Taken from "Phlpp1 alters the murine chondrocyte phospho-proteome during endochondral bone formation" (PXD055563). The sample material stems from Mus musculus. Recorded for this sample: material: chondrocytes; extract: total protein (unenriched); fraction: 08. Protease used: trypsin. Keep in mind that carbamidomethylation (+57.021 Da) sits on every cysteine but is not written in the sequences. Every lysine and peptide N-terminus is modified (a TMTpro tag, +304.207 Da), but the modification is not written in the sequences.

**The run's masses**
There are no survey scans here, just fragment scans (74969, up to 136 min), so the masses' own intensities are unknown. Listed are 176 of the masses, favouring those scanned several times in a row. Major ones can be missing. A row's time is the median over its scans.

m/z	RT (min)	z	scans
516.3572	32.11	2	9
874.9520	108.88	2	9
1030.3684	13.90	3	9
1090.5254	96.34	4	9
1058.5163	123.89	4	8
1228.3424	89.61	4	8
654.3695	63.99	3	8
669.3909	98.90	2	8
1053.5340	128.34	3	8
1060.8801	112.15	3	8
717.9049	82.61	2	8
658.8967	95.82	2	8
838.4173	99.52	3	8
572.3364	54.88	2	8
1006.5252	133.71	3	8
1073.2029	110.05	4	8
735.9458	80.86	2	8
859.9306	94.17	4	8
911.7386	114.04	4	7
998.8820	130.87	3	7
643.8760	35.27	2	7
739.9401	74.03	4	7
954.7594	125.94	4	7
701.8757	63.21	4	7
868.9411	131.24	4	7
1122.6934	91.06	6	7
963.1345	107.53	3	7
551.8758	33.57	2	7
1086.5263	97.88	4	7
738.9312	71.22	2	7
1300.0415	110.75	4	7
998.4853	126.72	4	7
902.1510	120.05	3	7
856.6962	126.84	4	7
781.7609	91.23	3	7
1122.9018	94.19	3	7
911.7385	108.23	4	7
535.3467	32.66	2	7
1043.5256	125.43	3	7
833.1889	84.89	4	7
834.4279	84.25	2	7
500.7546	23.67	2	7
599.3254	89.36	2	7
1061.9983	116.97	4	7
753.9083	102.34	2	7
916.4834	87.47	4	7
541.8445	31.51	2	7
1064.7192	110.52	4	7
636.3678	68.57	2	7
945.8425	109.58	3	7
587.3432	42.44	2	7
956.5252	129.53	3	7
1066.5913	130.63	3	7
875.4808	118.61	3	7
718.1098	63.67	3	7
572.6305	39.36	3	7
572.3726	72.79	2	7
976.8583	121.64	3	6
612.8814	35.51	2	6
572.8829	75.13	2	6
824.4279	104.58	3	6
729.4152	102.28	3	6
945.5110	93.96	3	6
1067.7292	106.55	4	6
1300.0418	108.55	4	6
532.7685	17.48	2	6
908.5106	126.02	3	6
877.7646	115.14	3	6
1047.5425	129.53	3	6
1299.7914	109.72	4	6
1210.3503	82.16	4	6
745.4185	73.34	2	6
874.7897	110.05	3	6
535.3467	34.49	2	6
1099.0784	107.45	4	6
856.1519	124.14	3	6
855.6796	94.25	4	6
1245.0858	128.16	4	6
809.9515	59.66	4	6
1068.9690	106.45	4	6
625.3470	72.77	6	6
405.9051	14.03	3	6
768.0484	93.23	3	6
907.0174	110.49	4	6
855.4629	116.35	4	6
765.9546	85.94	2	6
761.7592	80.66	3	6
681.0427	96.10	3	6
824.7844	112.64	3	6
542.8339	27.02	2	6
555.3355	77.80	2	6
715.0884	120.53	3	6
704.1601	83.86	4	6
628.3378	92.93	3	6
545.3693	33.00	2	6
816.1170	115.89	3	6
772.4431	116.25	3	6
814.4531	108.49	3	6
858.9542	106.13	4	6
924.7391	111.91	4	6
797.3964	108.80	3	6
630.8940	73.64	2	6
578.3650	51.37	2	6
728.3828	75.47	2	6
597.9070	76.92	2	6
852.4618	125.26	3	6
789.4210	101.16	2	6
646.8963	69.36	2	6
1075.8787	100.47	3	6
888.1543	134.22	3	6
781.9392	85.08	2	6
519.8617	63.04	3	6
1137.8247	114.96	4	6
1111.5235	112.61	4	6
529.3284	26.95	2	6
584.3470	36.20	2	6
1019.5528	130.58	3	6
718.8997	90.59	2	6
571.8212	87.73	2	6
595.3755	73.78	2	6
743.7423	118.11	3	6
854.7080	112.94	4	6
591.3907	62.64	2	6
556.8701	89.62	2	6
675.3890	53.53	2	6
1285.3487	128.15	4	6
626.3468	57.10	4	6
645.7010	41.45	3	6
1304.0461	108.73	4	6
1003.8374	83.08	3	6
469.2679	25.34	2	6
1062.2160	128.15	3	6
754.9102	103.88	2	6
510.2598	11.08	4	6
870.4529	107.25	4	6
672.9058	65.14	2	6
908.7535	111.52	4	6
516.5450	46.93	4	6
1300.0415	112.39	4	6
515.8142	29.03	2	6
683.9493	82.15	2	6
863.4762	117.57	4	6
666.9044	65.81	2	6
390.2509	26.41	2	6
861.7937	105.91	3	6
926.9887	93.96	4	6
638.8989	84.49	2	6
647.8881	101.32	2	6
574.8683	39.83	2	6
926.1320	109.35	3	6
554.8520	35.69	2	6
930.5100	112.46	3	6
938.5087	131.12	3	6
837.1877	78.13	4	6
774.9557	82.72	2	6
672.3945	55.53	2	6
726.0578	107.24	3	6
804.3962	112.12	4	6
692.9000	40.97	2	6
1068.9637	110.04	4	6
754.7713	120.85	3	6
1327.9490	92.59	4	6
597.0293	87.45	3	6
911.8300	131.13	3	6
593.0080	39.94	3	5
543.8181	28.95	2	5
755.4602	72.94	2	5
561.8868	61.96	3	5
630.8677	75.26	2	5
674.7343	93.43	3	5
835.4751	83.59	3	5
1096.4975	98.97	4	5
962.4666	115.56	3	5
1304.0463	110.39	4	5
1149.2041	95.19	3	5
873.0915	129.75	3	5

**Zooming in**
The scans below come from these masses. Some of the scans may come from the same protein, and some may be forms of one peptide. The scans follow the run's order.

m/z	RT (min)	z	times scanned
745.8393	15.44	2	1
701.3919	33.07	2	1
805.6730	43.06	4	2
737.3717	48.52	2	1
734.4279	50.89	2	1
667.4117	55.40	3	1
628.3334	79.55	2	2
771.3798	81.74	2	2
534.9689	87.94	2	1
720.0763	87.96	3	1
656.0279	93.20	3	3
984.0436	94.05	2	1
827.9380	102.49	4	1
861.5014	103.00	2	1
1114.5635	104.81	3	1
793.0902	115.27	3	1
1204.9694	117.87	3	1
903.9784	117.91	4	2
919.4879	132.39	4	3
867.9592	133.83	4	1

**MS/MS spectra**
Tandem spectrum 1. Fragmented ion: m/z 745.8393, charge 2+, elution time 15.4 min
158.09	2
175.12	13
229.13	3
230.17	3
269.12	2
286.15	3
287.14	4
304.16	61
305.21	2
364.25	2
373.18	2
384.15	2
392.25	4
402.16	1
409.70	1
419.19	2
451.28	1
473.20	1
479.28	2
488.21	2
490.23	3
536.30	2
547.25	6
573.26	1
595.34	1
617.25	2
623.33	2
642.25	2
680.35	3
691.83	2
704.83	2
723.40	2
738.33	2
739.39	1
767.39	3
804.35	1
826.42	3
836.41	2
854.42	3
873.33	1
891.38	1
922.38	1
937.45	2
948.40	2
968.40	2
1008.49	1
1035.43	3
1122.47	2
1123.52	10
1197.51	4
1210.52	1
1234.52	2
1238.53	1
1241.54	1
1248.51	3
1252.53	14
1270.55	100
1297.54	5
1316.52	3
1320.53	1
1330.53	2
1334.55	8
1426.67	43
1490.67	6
Best candidate: SSGSGSSM(ox)ADER, probability 99%
Peak identities:
ion	m/z
y1-NH3	158.09
y1	175.12
y2-H2O	286.15
y2-NH3	287.14
y2	304.16
cleaved tag	305.21
a1	364.25
b1	392.25
y3-NH3	402.16
y3	419.19
a2	451.28
y4-NH3	473.20
b2	479.28
y4	490.23
b3	536.30
y5-CH4SO	573.26
a4	595.34
b4	623.33
b5	680.35
a6	739.39
b6	767.39
y8-CH4SO	804.35
a7	826.42
b7-H2O	836.41
b7	854.42
y9-CH4SO	891.38
b8-CH4SO	937.45
y10-CH4SO	948.40
b9-CH4SO	1008.49
y11-CH4SO	1035.43
b10-CH4SO	1123.52
precursor	1490.67

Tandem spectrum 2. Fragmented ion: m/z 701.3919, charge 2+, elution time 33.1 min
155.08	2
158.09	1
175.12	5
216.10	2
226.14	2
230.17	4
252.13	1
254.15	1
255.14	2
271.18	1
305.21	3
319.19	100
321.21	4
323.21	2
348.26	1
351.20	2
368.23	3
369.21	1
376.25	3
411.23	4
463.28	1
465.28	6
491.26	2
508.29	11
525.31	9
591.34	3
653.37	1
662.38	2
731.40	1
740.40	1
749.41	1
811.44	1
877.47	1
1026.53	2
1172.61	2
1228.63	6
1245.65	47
Best candidate: ASQASQPPGVR, probability 99%
Peak identities:
ion	m/z
y1-NH3	158.09
y1	175.12
PPG internal	252.13
PGV internal	254.15
cleaved tag	305.21
a1	348.26
PPGV internal	351.20
b1	376.25
y4-NH3	411.23
b2	463.28
y5-NH3	508.29
y5	525.31
b3	591.34
y6	653.37
b4	662.38
b5-H2O	731.40
y7	740.40
b5	749.41
y8	811.44
b6	877.47
y10	1026.53

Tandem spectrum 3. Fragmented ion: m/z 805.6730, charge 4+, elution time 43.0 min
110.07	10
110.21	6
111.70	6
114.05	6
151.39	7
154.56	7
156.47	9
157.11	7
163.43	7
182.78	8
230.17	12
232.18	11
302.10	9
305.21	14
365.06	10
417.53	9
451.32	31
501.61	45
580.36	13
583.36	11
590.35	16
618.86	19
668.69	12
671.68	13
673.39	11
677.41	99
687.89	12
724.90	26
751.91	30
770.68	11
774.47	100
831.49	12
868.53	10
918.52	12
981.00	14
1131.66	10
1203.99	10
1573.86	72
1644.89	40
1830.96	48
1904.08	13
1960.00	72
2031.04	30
Best candidate: KNQEAGHEAAGEEAAEASGPPEK, probability 99%
Peak identities:
ion	m/z
imm(H)	110.07
cleaved tag	305.21
y1	451.32
b8+++	501.61
y2	580.36
b5++	590.35
b6++	618.86
y3	677.41
b8++	751.91
y4	774.47
y5	831.49
y6	918.52
b9	1573.86
b10	1644.89
b12	1830.96
b13	1960.00
b14	2031.04

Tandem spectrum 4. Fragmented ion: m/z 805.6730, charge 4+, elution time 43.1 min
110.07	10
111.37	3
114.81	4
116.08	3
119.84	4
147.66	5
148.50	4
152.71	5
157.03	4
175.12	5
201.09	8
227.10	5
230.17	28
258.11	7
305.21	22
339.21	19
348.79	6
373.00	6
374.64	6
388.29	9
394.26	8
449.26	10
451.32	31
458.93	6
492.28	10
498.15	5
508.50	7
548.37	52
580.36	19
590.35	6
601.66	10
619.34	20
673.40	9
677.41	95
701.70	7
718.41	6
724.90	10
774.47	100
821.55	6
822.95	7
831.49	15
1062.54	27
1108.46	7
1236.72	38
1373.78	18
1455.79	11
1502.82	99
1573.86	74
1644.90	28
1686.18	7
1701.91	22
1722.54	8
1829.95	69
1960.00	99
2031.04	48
Same precursor as scan 3 and at about the same time. Recurring here: that scan's b10, b13, b14, y1, y2, y3, y4 and y5.
Best candidate: KNQEAGHEAAGEEAAEASGPPEK, probability 99%
Peak identities:
ion	m/z
imm(H)	110.07
EA internal	201.09
PE internal	227.10
QE internal	258.11
cleaved tag	305.21
y3++	339.21
y1	451.32
y2	580.36
b5++	590.35
y3	677.41
y4	774.47
b10++	822.95
y5	831.49
b6	1236.72
b7	1373.78
b8	1502.82
b9	1573.86
b10	1644.90
b11	1701.91
b13	1960.00
b14	2031.04

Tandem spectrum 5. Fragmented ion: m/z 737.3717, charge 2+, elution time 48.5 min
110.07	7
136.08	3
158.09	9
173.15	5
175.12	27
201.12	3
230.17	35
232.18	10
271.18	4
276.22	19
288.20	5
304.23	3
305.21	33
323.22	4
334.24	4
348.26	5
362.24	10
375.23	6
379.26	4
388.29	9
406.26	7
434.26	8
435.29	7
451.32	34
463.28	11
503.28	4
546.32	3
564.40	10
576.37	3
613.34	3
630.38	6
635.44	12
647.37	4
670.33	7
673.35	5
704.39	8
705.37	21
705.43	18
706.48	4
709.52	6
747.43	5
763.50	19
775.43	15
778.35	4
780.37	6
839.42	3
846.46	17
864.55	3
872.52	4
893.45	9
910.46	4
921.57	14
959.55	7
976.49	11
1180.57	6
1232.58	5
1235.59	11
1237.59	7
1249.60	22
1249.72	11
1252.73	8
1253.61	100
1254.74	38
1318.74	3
Best candidate: EM(ox)LASCSSLR, probability 90%
Peak identities:
ion	m/z
y1-NH3	158.09
y1	175.12
y2-NH3	271.18
y2	288.20
cleaved tag	305.21
y3	375.23
a1	406.26
b1	434.26
b3-CH4SO	630.38
precursor-CH4SO++	705.37
y7	780.37
y8	893.45
y9-CH4SO	976.49
Probably mixed in: GTM(ox)TGAALK [z=2] - y1 451.32, b2 463.28, y2 564.40, y3 635.44, y4 706.48, y5 763.50, b6 839.42, y6 864.55, b7 910.46

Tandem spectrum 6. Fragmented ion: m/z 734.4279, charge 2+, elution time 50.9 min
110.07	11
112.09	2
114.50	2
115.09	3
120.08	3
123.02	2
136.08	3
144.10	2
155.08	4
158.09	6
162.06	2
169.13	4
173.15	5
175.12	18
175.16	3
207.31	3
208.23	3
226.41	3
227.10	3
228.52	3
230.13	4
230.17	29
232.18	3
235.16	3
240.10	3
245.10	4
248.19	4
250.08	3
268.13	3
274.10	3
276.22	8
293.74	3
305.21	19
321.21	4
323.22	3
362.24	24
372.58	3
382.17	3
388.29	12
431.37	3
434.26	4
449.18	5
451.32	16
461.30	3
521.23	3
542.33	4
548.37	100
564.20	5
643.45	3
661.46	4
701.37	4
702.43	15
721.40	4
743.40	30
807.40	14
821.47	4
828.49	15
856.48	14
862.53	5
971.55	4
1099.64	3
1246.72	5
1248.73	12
Best candidate: GPM(ox)SNIPK, probability 98%
Peak identities:
ion	m/z
cleaved tag	305.21
b1	362.24
y1	451.32
b3-CH4SO	542.33
y2	548.37
y3	661.46
precursor-CH4SO++	702.43
b5-CH4SO	743.40
b5	807.40
b6-CH4SO	856.48
y5	862.53

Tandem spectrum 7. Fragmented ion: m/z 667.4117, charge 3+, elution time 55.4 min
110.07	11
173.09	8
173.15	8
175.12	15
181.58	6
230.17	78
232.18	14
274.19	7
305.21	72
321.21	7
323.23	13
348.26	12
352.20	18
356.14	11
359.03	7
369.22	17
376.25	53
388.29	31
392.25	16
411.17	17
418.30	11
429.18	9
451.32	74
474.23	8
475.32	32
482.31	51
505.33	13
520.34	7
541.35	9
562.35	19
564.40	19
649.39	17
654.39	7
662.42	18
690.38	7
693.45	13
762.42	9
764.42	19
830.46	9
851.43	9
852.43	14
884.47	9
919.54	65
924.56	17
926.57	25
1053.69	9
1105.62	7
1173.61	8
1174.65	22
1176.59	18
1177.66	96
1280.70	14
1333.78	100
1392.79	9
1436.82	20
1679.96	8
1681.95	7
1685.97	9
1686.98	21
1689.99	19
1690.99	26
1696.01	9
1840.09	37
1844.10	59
Best candidate: AVSSKPEEIK, probability 99%
Peak identities:
ion	m/z
cleaved tag	305.21
a1	348.26
PEE internal	356.14
b1	376.25
y1	451.32
b2	475.32
b5++	541.35
b3	562.35
y2	564.40
b4	649.39
b7++	654.39
y3	693.45
y5	919.54
b8	1436.82

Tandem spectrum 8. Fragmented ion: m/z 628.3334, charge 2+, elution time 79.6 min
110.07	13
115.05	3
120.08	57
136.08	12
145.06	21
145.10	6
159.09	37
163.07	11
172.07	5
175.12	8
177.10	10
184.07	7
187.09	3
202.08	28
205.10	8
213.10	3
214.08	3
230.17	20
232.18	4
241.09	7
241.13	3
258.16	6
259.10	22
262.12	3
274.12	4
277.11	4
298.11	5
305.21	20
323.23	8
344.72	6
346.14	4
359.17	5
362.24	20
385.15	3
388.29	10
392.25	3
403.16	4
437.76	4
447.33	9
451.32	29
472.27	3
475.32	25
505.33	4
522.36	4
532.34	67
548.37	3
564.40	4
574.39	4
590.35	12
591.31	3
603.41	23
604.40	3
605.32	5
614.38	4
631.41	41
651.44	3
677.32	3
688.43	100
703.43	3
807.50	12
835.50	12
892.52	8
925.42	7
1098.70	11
Best candidate: GLGVGFGSGGGS, probability 99%
Peak identities:
ion	m/z
GG internal	115.05
imm(F)	120.08
y2-H2O	145.06
y2	163.07
GGG internal	172.07
GF-CO internal	177.10
y3-H2O	202.08
GF internal	205.10
y4-H2O	259.10
GFG internal	262.12
y4	277.11
cleaved tag	305.21
y5-H2O	346.14
b1	362.24
y6-H2O	403.16
a2	447.33
b2	475.32
b3	532.34
a4	603.41
b4	631.41
b5	688.43
a6	807.50
b6	835.50
b7	892.52

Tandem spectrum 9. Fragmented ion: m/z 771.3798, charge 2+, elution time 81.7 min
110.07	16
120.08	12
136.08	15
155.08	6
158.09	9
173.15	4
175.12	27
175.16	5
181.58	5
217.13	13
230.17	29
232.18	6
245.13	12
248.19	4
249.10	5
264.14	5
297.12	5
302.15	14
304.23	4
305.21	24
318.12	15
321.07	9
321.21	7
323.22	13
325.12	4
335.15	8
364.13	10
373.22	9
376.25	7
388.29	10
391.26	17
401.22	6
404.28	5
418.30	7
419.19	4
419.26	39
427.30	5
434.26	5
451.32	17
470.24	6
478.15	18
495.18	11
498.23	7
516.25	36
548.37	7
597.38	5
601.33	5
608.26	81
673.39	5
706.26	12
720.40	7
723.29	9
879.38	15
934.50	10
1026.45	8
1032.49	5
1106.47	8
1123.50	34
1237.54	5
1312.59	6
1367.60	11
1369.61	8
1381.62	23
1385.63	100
Best candidate: NPFGVDICCR, probability 99%
Peak identities:
ion	m/z
imm(F)	120.08
y1-NH3	158.09
y1	175.12
PFG internal	302.15
cleaved tag	305.21
y2-NH3	318.12
y2	335.15
a1	391.26
PFGV internal	401.22
FGVD internal	419.19
b1	419.26
y3-NH3	478.15
y3	495.18
PFGVD internal	516.25
y4	608.26
y5-NH3	706.26
b4	720.40
y5	723.29
y7	879.38
b6	934.50
y8	1026.45
y9-NH3	1106.47
y9	1123.50

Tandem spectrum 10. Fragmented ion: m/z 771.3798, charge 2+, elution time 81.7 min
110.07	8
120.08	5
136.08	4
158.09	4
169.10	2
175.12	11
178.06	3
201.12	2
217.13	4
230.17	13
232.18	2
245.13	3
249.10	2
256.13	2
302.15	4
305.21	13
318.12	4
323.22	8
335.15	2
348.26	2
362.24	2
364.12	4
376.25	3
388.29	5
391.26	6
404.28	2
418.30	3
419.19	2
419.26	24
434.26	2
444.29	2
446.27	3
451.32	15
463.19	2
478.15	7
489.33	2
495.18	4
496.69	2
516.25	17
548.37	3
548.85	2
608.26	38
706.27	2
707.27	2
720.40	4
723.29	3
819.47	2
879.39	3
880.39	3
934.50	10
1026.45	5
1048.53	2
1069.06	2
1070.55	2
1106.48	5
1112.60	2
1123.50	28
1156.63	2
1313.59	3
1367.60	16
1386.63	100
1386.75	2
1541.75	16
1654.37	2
Same precursor as scan 9 and at about the same time. Recurring here: scan 9's y1, y2, y3, y4, y5, y7, y8 and y9.
Best candidate: NPFGVDICCR, probability 99%
Peak identities:
ion	m/z
imm(F)	120.08
y1-NH3	158.09
y1	175.12
PFG internal	302.15
cleaved tag	305.21
y2-NH3	318.12
y2	335.15
a1	391.26
FGVD internal	419.19
b1	419.26
y3-NH3	478.15
y3	495.18
PFGVD internal	516.25
y4	608.26
y5-NH3	706.27
b4	720.40
y5	723.29
b5	819.47
y7	879.39
y7 M+1	880.39
b6	934.50
y8	1026.45
y9-NH3	1106.48
y9	1123.50
precursor	1541.75

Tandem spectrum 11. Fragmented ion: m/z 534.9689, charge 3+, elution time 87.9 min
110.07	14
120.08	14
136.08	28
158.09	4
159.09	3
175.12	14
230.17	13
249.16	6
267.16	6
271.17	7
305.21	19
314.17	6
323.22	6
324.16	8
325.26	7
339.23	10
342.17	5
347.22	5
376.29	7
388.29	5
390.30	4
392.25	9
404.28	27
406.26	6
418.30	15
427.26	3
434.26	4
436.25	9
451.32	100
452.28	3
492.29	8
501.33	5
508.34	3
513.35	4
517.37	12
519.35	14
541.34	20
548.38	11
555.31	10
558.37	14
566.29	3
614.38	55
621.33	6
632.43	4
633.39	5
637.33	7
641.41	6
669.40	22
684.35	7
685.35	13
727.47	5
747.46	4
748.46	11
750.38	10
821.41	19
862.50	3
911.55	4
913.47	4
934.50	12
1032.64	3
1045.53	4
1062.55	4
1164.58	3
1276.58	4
Best candidate: VHQLAEEFGLR, probability 99%
Peak identities:
ion	m/z
imm(H)	110.07
imm(F)	120.08
y1-NH3	158.09
y1	175.12
b2++	271.17
cleaved tag	305.21
LAE internal	314.17
a1	376.29
b1	404.28
y4	492.29
a2	513.35
b2	541.34
y5	621.33
a3	641.41
b3	669.40
y6	750.38
y7	821.41
y8	934.50
y9-NH3	1045.53
y9	1062.55

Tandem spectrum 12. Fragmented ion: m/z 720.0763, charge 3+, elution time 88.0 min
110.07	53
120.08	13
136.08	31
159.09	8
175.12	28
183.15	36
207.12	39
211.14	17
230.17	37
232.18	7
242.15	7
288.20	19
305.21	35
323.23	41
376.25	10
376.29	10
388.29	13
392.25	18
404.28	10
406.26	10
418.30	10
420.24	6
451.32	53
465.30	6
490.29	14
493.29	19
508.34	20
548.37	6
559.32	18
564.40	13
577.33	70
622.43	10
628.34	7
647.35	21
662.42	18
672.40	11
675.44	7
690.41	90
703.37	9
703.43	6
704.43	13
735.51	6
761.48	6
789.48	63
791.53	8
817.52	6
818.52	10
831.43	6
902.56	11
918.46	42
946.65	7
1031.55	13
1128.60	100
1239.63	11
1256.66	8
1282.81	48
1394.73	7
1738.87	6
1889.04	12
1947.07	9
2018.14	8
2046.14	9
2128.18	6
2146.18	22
Best candidate: ANSLVLQPISQSQAEIR, probability 99%
Peak identities:
ion	m/z
y1	175.12
PI-CO internal	183.15
PI internal	211.14
LQ internal	242.15
y2	288.20
cleaved tag	305.21
b1	376.25
b2	490.29
b3-H2O	559.32
b3	577.33
a4	662.42
b4-H2O	672.40
b4	690.41
y6	703.37
a5	761.48
b5	789.48
y7	831.43
b6	902.56
y8	918.46
y9	1031.55
y10	1128.60
y11-NH3	1239.63
y11	1256.66

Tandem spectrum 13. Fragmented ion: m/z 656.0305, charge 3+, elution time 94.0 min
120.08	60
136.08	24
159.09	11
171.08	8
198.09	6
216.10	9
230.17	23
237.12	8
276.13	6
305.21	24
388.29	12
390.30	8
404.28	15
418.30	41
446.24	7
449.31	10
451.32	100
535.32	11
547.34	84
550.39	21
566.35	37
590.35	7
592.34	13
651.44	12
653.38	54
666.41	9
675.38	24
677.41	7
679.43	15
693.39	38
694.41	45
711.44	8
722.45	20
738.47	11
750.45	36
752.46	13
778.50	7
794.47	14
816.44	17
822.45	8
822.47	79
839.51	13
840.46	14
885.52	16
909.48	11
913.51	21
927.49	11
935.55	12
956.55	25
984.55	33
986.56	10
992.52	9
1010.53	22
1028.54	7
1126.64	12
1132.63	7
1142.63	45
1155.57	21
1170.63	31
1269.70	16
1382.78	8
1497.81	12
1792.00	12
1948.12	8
Best candidate: IEFQLNTYSDK, probability 99%
Peak identities:
ion	m/z
imm(F)	120.08
imm(Y)	136.08
NT-H2O internal	198.09
NT internal	216.10
FQ internal	276.13
cleaved tag	305.21
a1	390.30
b1	418.30
y1	451.32
b2	547.34
y2	566.35
y3	653.38
a3	666.41
b3	694.41
a4	794.47
y4	816.44
b4	822.47
b5	935.55
b7-H2O	1132.63
Probably mixed in: VMGTFSTVTSTVK [z=3] - b2 535.32, y2 550.39, b3 592.34, y3 651.44, b4 693.39, y4 738.47, y5 839.51, b5 840.46, b6 927.49, b7 1028.54

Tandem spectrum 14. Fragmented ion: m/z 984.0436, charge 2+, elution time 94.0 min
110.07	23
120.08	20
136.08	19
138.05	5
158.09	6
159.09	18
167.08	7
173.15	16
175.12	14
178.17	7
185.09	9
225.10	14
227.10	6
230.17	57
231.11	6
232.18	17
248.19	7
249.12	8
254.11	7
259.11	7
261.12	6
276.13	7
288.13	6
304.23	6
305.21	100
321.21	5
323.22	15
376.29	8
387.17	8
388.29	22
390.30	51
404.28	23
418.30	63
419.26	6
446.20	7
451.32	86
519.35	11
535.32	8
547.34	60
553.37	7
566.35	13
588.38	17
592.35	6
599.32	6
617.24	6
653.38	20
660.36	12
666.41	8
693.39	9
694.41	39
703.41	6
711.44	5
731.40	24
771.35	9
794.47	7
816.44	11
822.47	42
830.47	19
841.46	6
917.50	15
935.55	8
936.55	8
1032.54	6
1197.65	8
Best candidate: IEFQLNTYSDK at M+1, probability 99%
Peak identities:
ion	m/z
imm(F)	120.08
imm(Y)	136.08
FQ internal	276.13
cleaved tag	305.21
a1	390.30
b1	418.30
y1	451.32
a2	519.35
b2	547.34
y2	566.35
y3	653.38
a3	666.41
b3	694.41
a4	794.47
y4	816.44
b4	822.47
y5	917.50
b5	935.55
b5 M+1	936.55

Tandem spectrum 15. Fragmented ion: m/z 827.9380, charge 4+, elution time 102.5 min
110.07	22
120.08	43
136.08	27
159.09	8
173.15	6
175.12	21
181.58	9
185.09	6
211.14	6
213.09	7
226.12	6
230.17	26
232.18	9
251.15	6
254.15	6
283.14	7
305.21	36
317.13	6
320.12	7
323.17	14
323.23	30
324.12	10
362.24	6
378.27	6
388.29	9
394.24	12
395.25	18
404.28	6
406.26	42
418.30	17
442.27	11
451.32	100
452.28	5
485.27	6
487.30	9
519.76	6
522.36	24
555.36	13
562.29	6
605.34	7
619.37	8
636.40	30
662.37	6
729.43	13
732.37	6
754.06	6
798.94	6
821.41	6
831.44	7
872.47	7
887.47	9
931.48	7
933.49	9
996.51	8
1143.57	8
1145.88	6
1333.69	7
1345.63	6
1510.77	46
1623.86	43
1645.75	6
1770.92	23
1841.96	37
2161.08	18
Best candidate: HLVGGERDPMNLFAFGDVDGAGINAK, probability 90%
Peak identities:
ion	m/z
imm(H)	110.07
imm(F)	120.08
DP-CO internal	185.09
DP internal	213.09
cleaved tag	305.21
FGD internal	320.12
b1	442.27
y1	451.32
y2	522.36
b2	555.36
y3-NH3	619.37
y3	636.40
b18+++	754.06
b11	1510.77
b12	1623.86
b13	1770.92
b14	1841.96
b17	2161.08

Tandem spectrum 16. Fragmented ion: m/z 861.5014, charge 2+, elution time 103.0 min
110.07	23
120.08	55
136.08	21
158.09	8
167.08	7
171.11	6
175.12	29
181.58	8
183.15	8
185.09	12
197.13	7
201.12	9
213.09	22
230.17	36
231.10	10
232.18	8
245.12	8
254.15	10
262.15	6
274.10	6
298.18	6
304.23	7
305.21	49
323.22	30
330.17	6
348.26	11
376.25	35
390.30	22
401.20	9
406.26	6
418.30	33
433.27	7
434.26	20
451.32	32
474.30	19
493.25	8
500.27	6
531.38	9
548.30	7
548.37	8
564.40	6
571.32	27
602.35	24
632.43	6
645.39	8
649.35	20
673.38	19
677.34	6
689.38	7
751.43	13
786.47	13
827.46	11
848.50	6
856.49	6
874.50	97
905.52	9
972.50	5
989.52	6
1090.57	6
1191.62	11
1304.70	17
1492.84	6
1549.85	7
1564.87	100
Best candidate: ILTTDGLTEVISR, probability 99%
Peak identities:
ion	m/z
y1-NH3	158.09
y1	175.12
y2-NH3	245.12
y2	262.15
TDG internal	274.10
cleaved tag	305.21
TEV internal	330.17
a1	390.30
GLTE internal	401.20
b1	418.30
y4	474.30
b2	531.38
b3	632.43
b5	848.50
y8-H2O	856.49
y8	874.50
b6	905.52
y9-NH3	972.50
y9	989.52
y10	1090.57
y11	1191.62
y12	1304.70

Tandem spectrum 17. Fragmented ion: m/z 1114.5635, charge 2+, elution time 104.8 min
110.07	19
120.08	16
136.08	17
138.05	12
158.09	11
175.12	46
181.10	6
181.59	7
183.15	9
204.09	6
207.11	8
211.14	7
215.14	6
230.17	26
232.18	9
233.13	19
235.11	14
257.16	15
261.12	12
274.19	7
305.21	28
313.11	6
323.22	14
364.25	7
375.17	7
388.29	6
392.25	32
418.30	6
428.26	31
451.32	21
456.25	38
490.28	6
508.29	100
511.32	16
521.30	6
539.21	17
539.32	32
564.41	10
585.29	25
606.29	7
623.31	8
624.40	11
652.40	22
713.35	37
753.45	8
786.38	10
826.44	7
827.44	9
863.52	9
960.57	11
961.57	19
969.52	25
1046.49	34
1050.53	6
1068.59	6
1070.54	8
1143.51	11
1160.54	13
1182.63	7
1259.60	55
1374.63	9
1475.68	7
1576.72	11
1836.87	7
Best candidate: SFITTDVNPYYDSFVR, probability 99%
Peak identities:
ion	m/z
imm(F)	120.08
imm(Y)	136.08
y1-NH3	158.09
y1	175.12
SF-CO internal	207.11
IT internal	215.14
PY-CO internal	233.13
SF internal	235.11
y2-NH3	257.16
PY internal	261.12
y2	274.19
cleaved tag	305.21
a1	364.25
NPY internal	375.17
b1	392.25
y4-H2O	490.28
y4	508.29
a2	511.32
b2-H2O	521.30
PYYD internal	539.21
b2	539.32
y5-NH3	606.29
y5	623.31
a3	624.40
b3	652.40
b4	753.45
y6	786.38
b6	969.52
y8	1046.49
b7	1068.59
y9-NH3	1143.51
y9	1160.54
b8	1182.63
y10	1259.60
y11	1374.63
y12	1475.68
y13	1576.72
y15	1836.87

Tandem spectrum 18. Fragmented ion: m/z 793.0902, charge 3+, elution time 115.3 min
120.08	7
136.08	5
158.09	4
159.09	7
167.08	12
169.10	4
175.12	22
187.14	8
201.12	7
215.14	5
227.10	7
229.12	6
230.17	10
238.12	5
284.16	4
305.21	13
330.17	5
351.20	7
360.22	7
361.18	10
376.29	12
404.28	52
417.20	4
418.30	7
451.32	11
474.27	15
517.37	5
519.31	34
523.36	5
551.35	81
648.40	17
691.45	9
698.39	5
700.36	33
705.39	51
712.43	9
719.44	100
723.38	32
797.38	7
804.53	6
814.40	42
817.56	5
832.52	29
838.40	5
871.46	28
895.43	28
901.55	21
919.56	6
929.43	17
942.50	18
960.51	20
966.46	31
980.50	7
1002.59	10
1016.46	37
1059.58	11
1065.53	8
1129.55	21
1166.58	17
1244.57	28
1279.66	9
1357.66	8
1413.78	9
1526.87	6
Best candidate: VFPALSTLDLSDNPELGER, probability 99%
Peak identities:
ion	m/z
imm(F)	120.08
y1-NH3	158.09
PA internal	169.10
y1	175.12
TL-CO internal	187.14
LS internal	201.12
TL internal	215.14
PE internal	227.10
LD internal	229.12
cleaved tag	305.21
TLD internal	330.17
y3	361.18
a1	376.29
b1	404.28
STLD internal	417.20
y4	474.27
a2	523.36
b2	551.35
b3	648.40
a4	691.45
y6	700.36
b4	719.44
y7-NH3	797.38
a5	804.53
y7	814.40
b5	832.52
b6-H2O	901.55
b6	919.56
y8	929.43
b7-H2O	1002.59
y9	1016.46
y10	1129.55
y11	1244.57
y12	1357.66

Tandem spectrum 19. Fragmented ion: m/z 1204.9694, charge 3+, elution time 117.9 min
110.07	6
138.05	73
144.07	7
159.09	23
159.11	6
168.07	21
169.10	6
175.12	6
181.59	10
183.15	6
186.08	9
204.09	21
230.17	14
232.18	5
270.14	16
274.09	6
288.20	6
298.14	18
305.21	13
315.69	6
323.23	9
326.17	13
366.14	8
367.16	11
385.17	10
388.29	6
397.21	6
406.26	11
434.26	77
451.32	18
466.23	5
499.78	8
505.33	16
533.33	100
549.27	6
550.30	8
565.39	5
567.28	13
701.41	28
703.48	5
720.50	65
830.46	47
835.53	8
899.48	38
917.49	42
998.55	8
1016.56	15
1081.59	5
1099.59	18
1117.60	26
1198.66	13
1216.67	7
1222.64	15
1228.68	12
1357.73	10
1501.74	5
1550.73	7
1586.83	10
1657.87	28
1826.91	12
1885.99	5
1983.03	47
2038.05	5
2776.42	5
Best candidate: EVPAESVTVWIDPLDATQEYTEDLRK, probability 99%
Peak identities:
ion	m/z
imm(W)	159.09
PA internal	169.10
PAE internal	298.14
cleaved tag	305.21
IDP internal	326.17
PAES internal	385.17
VPAE internal	397.21
a1	406.26
b1	434.26
y1	451.32
a2	505.33
b2	533.33
b4	701.41
y3-NH3	703.48
y3	720.50
b5	830.46
y4	835.53
b6-H2O	899.48
b6	917.49
b7-H2O	998.55
b7	1016.56
b8-H2O	1099.59
b8	1117.60
b9-H2O	1198.66
b9	1216.67
y7	1228.68
y8	1357.73
y10	1586.83
y11	1657.87
y13	1885.99
y14	1983.03

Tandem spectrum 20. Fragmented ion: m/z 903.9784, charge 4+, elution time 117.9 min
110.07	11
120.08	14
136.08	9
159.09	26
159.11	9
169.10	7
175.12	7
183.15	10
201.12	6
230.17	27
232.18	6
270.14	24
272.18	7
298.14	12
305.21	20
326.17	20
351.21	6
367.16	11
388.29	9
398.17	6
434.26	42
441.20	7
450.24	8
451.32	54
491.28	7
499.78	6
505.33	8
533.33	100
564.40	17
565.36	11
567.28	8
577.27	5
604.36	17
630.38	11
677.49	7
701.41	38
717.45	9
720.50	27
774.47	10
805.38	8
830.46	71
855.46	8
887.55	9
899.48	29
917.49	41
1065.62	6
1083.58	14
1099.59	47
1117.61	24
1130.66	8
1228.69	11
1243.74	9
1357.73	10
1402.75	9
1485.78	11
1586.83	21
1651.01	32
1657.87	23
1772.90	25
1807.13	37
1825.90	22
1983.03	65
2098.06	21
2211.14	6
The same neutral mass as scan 19, in a different charge state and at about the same time. The peaks in common include that scan's b8, y1, y3, y7, y8, y10, y11 and y14.
Best candidate: EVPAESVTVWIDPLDATQEYTEDLRK, probability 98%
Peak identities:
ion	m/z
imm(Y)	136.08
imm(W)	159.09
PA internal	169.10
VT internal	201.12
PAE internal	298.14
cleaved tag	305.21
IDP internal	326.17
b1	434.26
DPLD internal	441.20
y1	451.32
a2	505.33
b2	533.33
b3	630.38
b4	701.41
y3	720.50
b5	830.46
y20+++	899.48
b6	917.49
y6	1065.62
b8-H2O	1099.59
b8	1117.61
y7	1228.69
y8	1357.73
b10	1402.75
y9	1485.78
y10	1586.83
y11	1657.87
y12	1772.90
y14	1983.03
y15	2098.06
y16	2211.14
Probably mixed in: EGLLGLQNLLK [z=2] - b2 491.28, y2 564.40, b3 604.36, y3 677.49, b4 717.45, b5 774.47, b6 887.55

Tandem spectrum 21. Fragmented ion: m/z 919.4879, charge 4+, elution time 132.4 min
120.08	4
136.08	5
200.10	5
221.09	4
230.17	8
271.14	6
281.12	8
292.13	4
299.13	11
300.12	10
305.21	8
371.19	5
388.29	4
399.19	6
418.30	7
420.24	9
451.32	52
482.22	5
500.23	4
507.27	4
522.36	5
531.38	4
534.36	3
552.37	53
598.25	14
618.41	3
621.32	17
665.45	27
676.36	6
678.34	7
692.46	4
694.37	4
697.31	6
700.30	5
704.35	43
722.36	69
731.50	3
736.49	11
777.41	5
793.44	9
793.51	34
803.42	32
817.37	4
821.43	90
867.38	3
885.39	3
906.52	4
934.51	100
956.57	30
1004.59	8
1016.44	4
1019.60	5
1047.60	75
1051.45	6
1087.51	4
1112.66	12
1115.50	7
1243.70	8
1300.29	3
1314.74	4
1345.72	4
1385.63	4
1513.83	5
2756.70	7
Best candidate: DSNTVLLPSNPSDVTSMVAQAMGVYGALTK, probability 99%
Peak identities:
ion	m/z
imm(Y)	136.08
AQ internal	200.10
YG internal	221.09
AQA internal	271.14
PSN-H2O internal	281.12
YGA internal	292.13
PSN internal	299.13
PSD internal	300.12
cleaved tag	305.21
PSDV internal	399.19
b1	420.24
y1	451.32
PSDVT internal	500.23
b2	507.27
y2-H2O	534.36
y2	552.37
PSNPSD internal	598.25
b3	621.32
y3	665.45
a4	694.37
b4-H2O	704.35
b4	722.36
y4	736.49
a5	793.44
y5	793.51
b5-H2O	803.42
b5	821.43
a6	906.52
b6	934.51
y6	956.57
a7	1019.60
b7	1047.60
y8	1112.66
y9	1243.70
y10	1314.74
b10	1345.72
y12	1513.83

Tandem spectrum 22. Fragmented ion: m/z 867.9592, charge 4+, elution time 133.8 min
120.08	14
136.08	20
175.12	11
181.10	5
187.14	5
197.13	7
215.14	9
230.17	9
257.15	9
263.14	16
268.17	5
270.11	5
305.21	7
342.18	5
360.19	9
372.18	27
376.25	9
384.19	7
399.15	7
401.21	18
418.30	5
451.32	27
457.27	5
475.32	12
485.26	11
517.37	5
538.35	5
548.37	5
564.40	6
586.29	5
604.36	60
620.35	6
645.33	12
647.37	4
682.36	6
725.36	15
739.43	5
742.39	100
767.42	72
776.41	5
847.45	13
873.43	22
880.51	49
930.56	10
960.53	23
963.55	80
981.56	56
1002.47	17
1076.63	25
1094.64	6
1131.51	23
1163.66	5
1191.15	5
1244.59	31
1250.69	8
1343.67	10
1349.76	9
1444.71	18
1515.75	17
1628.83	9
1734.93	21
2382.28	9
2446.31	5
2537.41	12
Best candidate: AVEYLTLSSVASTDVLATVLEEMPPFPER, probability 99%
Peak identities:
ion	m/z
imm(F)	120.08
imm(Y)	136.08
y1	175.12
LT-CO internal	187.14
LT-H2O internal	197.13
LT internal	215.14
cleaved tag	305.21
PPF internal	342.18
LEE internal	372.18
b1	376.25
y3-NH3	384.19
y3	401.21
b2	475.32
b3	604.36
y5	645.33
y6-NH3	725.36
a4	739.43
y6	742.39
b4	767.42
y7	873.43
b5	880.51
b6-H2O	963.55
b6	981.56
y8	1002.47
b7-H2O	1076.63
b7	1094.64
y9	1131.51
b8-H2O	1163.66
y10	1244.59
b9-H2O	1250.69
y11	1343.67
b10-H2O	1349.76
y12	1444.71
y13	1515.75
y14	1628.83

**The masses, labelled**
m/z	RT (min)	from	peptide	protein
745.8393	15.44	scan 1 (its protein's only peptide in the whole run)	SSGSGSSM(ox)ADER	Gab1 (rests on one peptide)
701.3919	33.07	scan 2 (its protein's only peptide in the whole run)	ASQASQPPGVR	Ppp6r1 (rests on one peptide)
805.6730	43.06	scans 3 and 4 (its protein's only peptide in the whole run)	KNQEAGHEAAGEEAAEASGPPEK	Lyar (rests on one peptide)
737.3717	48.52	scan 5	EM(ox)LASCSSLR	Lars1
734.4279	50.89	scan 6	GPM(ox)SNIPK	Matn3
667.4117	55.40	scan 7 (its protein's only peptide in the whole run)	AVSSKPEEIK	Ccnt1 (rests on one peptide)
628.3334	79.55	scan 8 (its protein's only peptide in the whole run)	GLGVGFGSGGGS	KRT5 of Homo sapiens (or a close relative), a contaminant (rests on one peptide)
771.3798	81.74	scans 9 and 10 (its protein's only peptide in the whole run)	NPFGVDICCR	Chst11 (rests on one peptide)
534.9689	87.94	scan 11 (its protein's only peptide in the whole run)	VHQLAEEFGLR	Ighmbp2 (rests on one peptide)
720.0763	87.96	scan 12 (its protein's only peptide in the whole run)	ANSLVLQPISQSQAEIR	Dhx32 (rests on one peptide)
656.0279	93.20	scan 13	IEFQLNTYSDK	Matn3
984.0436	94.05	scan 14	IEFQLNTYSDK at M+1	Matn3
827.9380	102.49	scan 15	HLVGGERDPMNLFAFGDVDGAGINAK	Nhlrc2
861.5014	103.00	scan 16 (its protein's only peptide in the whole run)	ILTTDGLTEVISR	Mrps21 (rests on one peptide)
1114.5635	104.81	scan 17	SFITTDVNPYYDSFVR	Lars1
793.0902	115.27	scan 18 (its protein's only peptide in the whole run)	VFPALSTLDLSDNPELGER	Cd14 (rests on one peptide)
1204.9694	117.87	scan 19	EVPAESVTVWIDPLDATQEYTEDLRK	Bpnt2
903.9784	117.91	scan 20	EVPAESVTVWIDPLDATQEYTEDLRK	Bpnt2
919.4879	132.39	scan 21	DSNTVLLPSNPSDVTSMVAQAMGVYGALTK	Stoml2
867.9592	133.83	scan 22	AVEYLTLSSVASTDVLATVLEEMPPFPER	Ap2a1

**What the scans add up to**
- Scans 5 and 17: 2 peptides of Leucine--tRNA ligase, cytoplasmic (Lars1, Q8BMJ2). These scans cover residues 206-221 and 778-787 of its 1178 residues.
- Scans 6, 13 and 14: 2 peptides of Matrilin-3 (Matn3, O35701). These scans cover residues 128-138 and 177-184 of its 481 residues.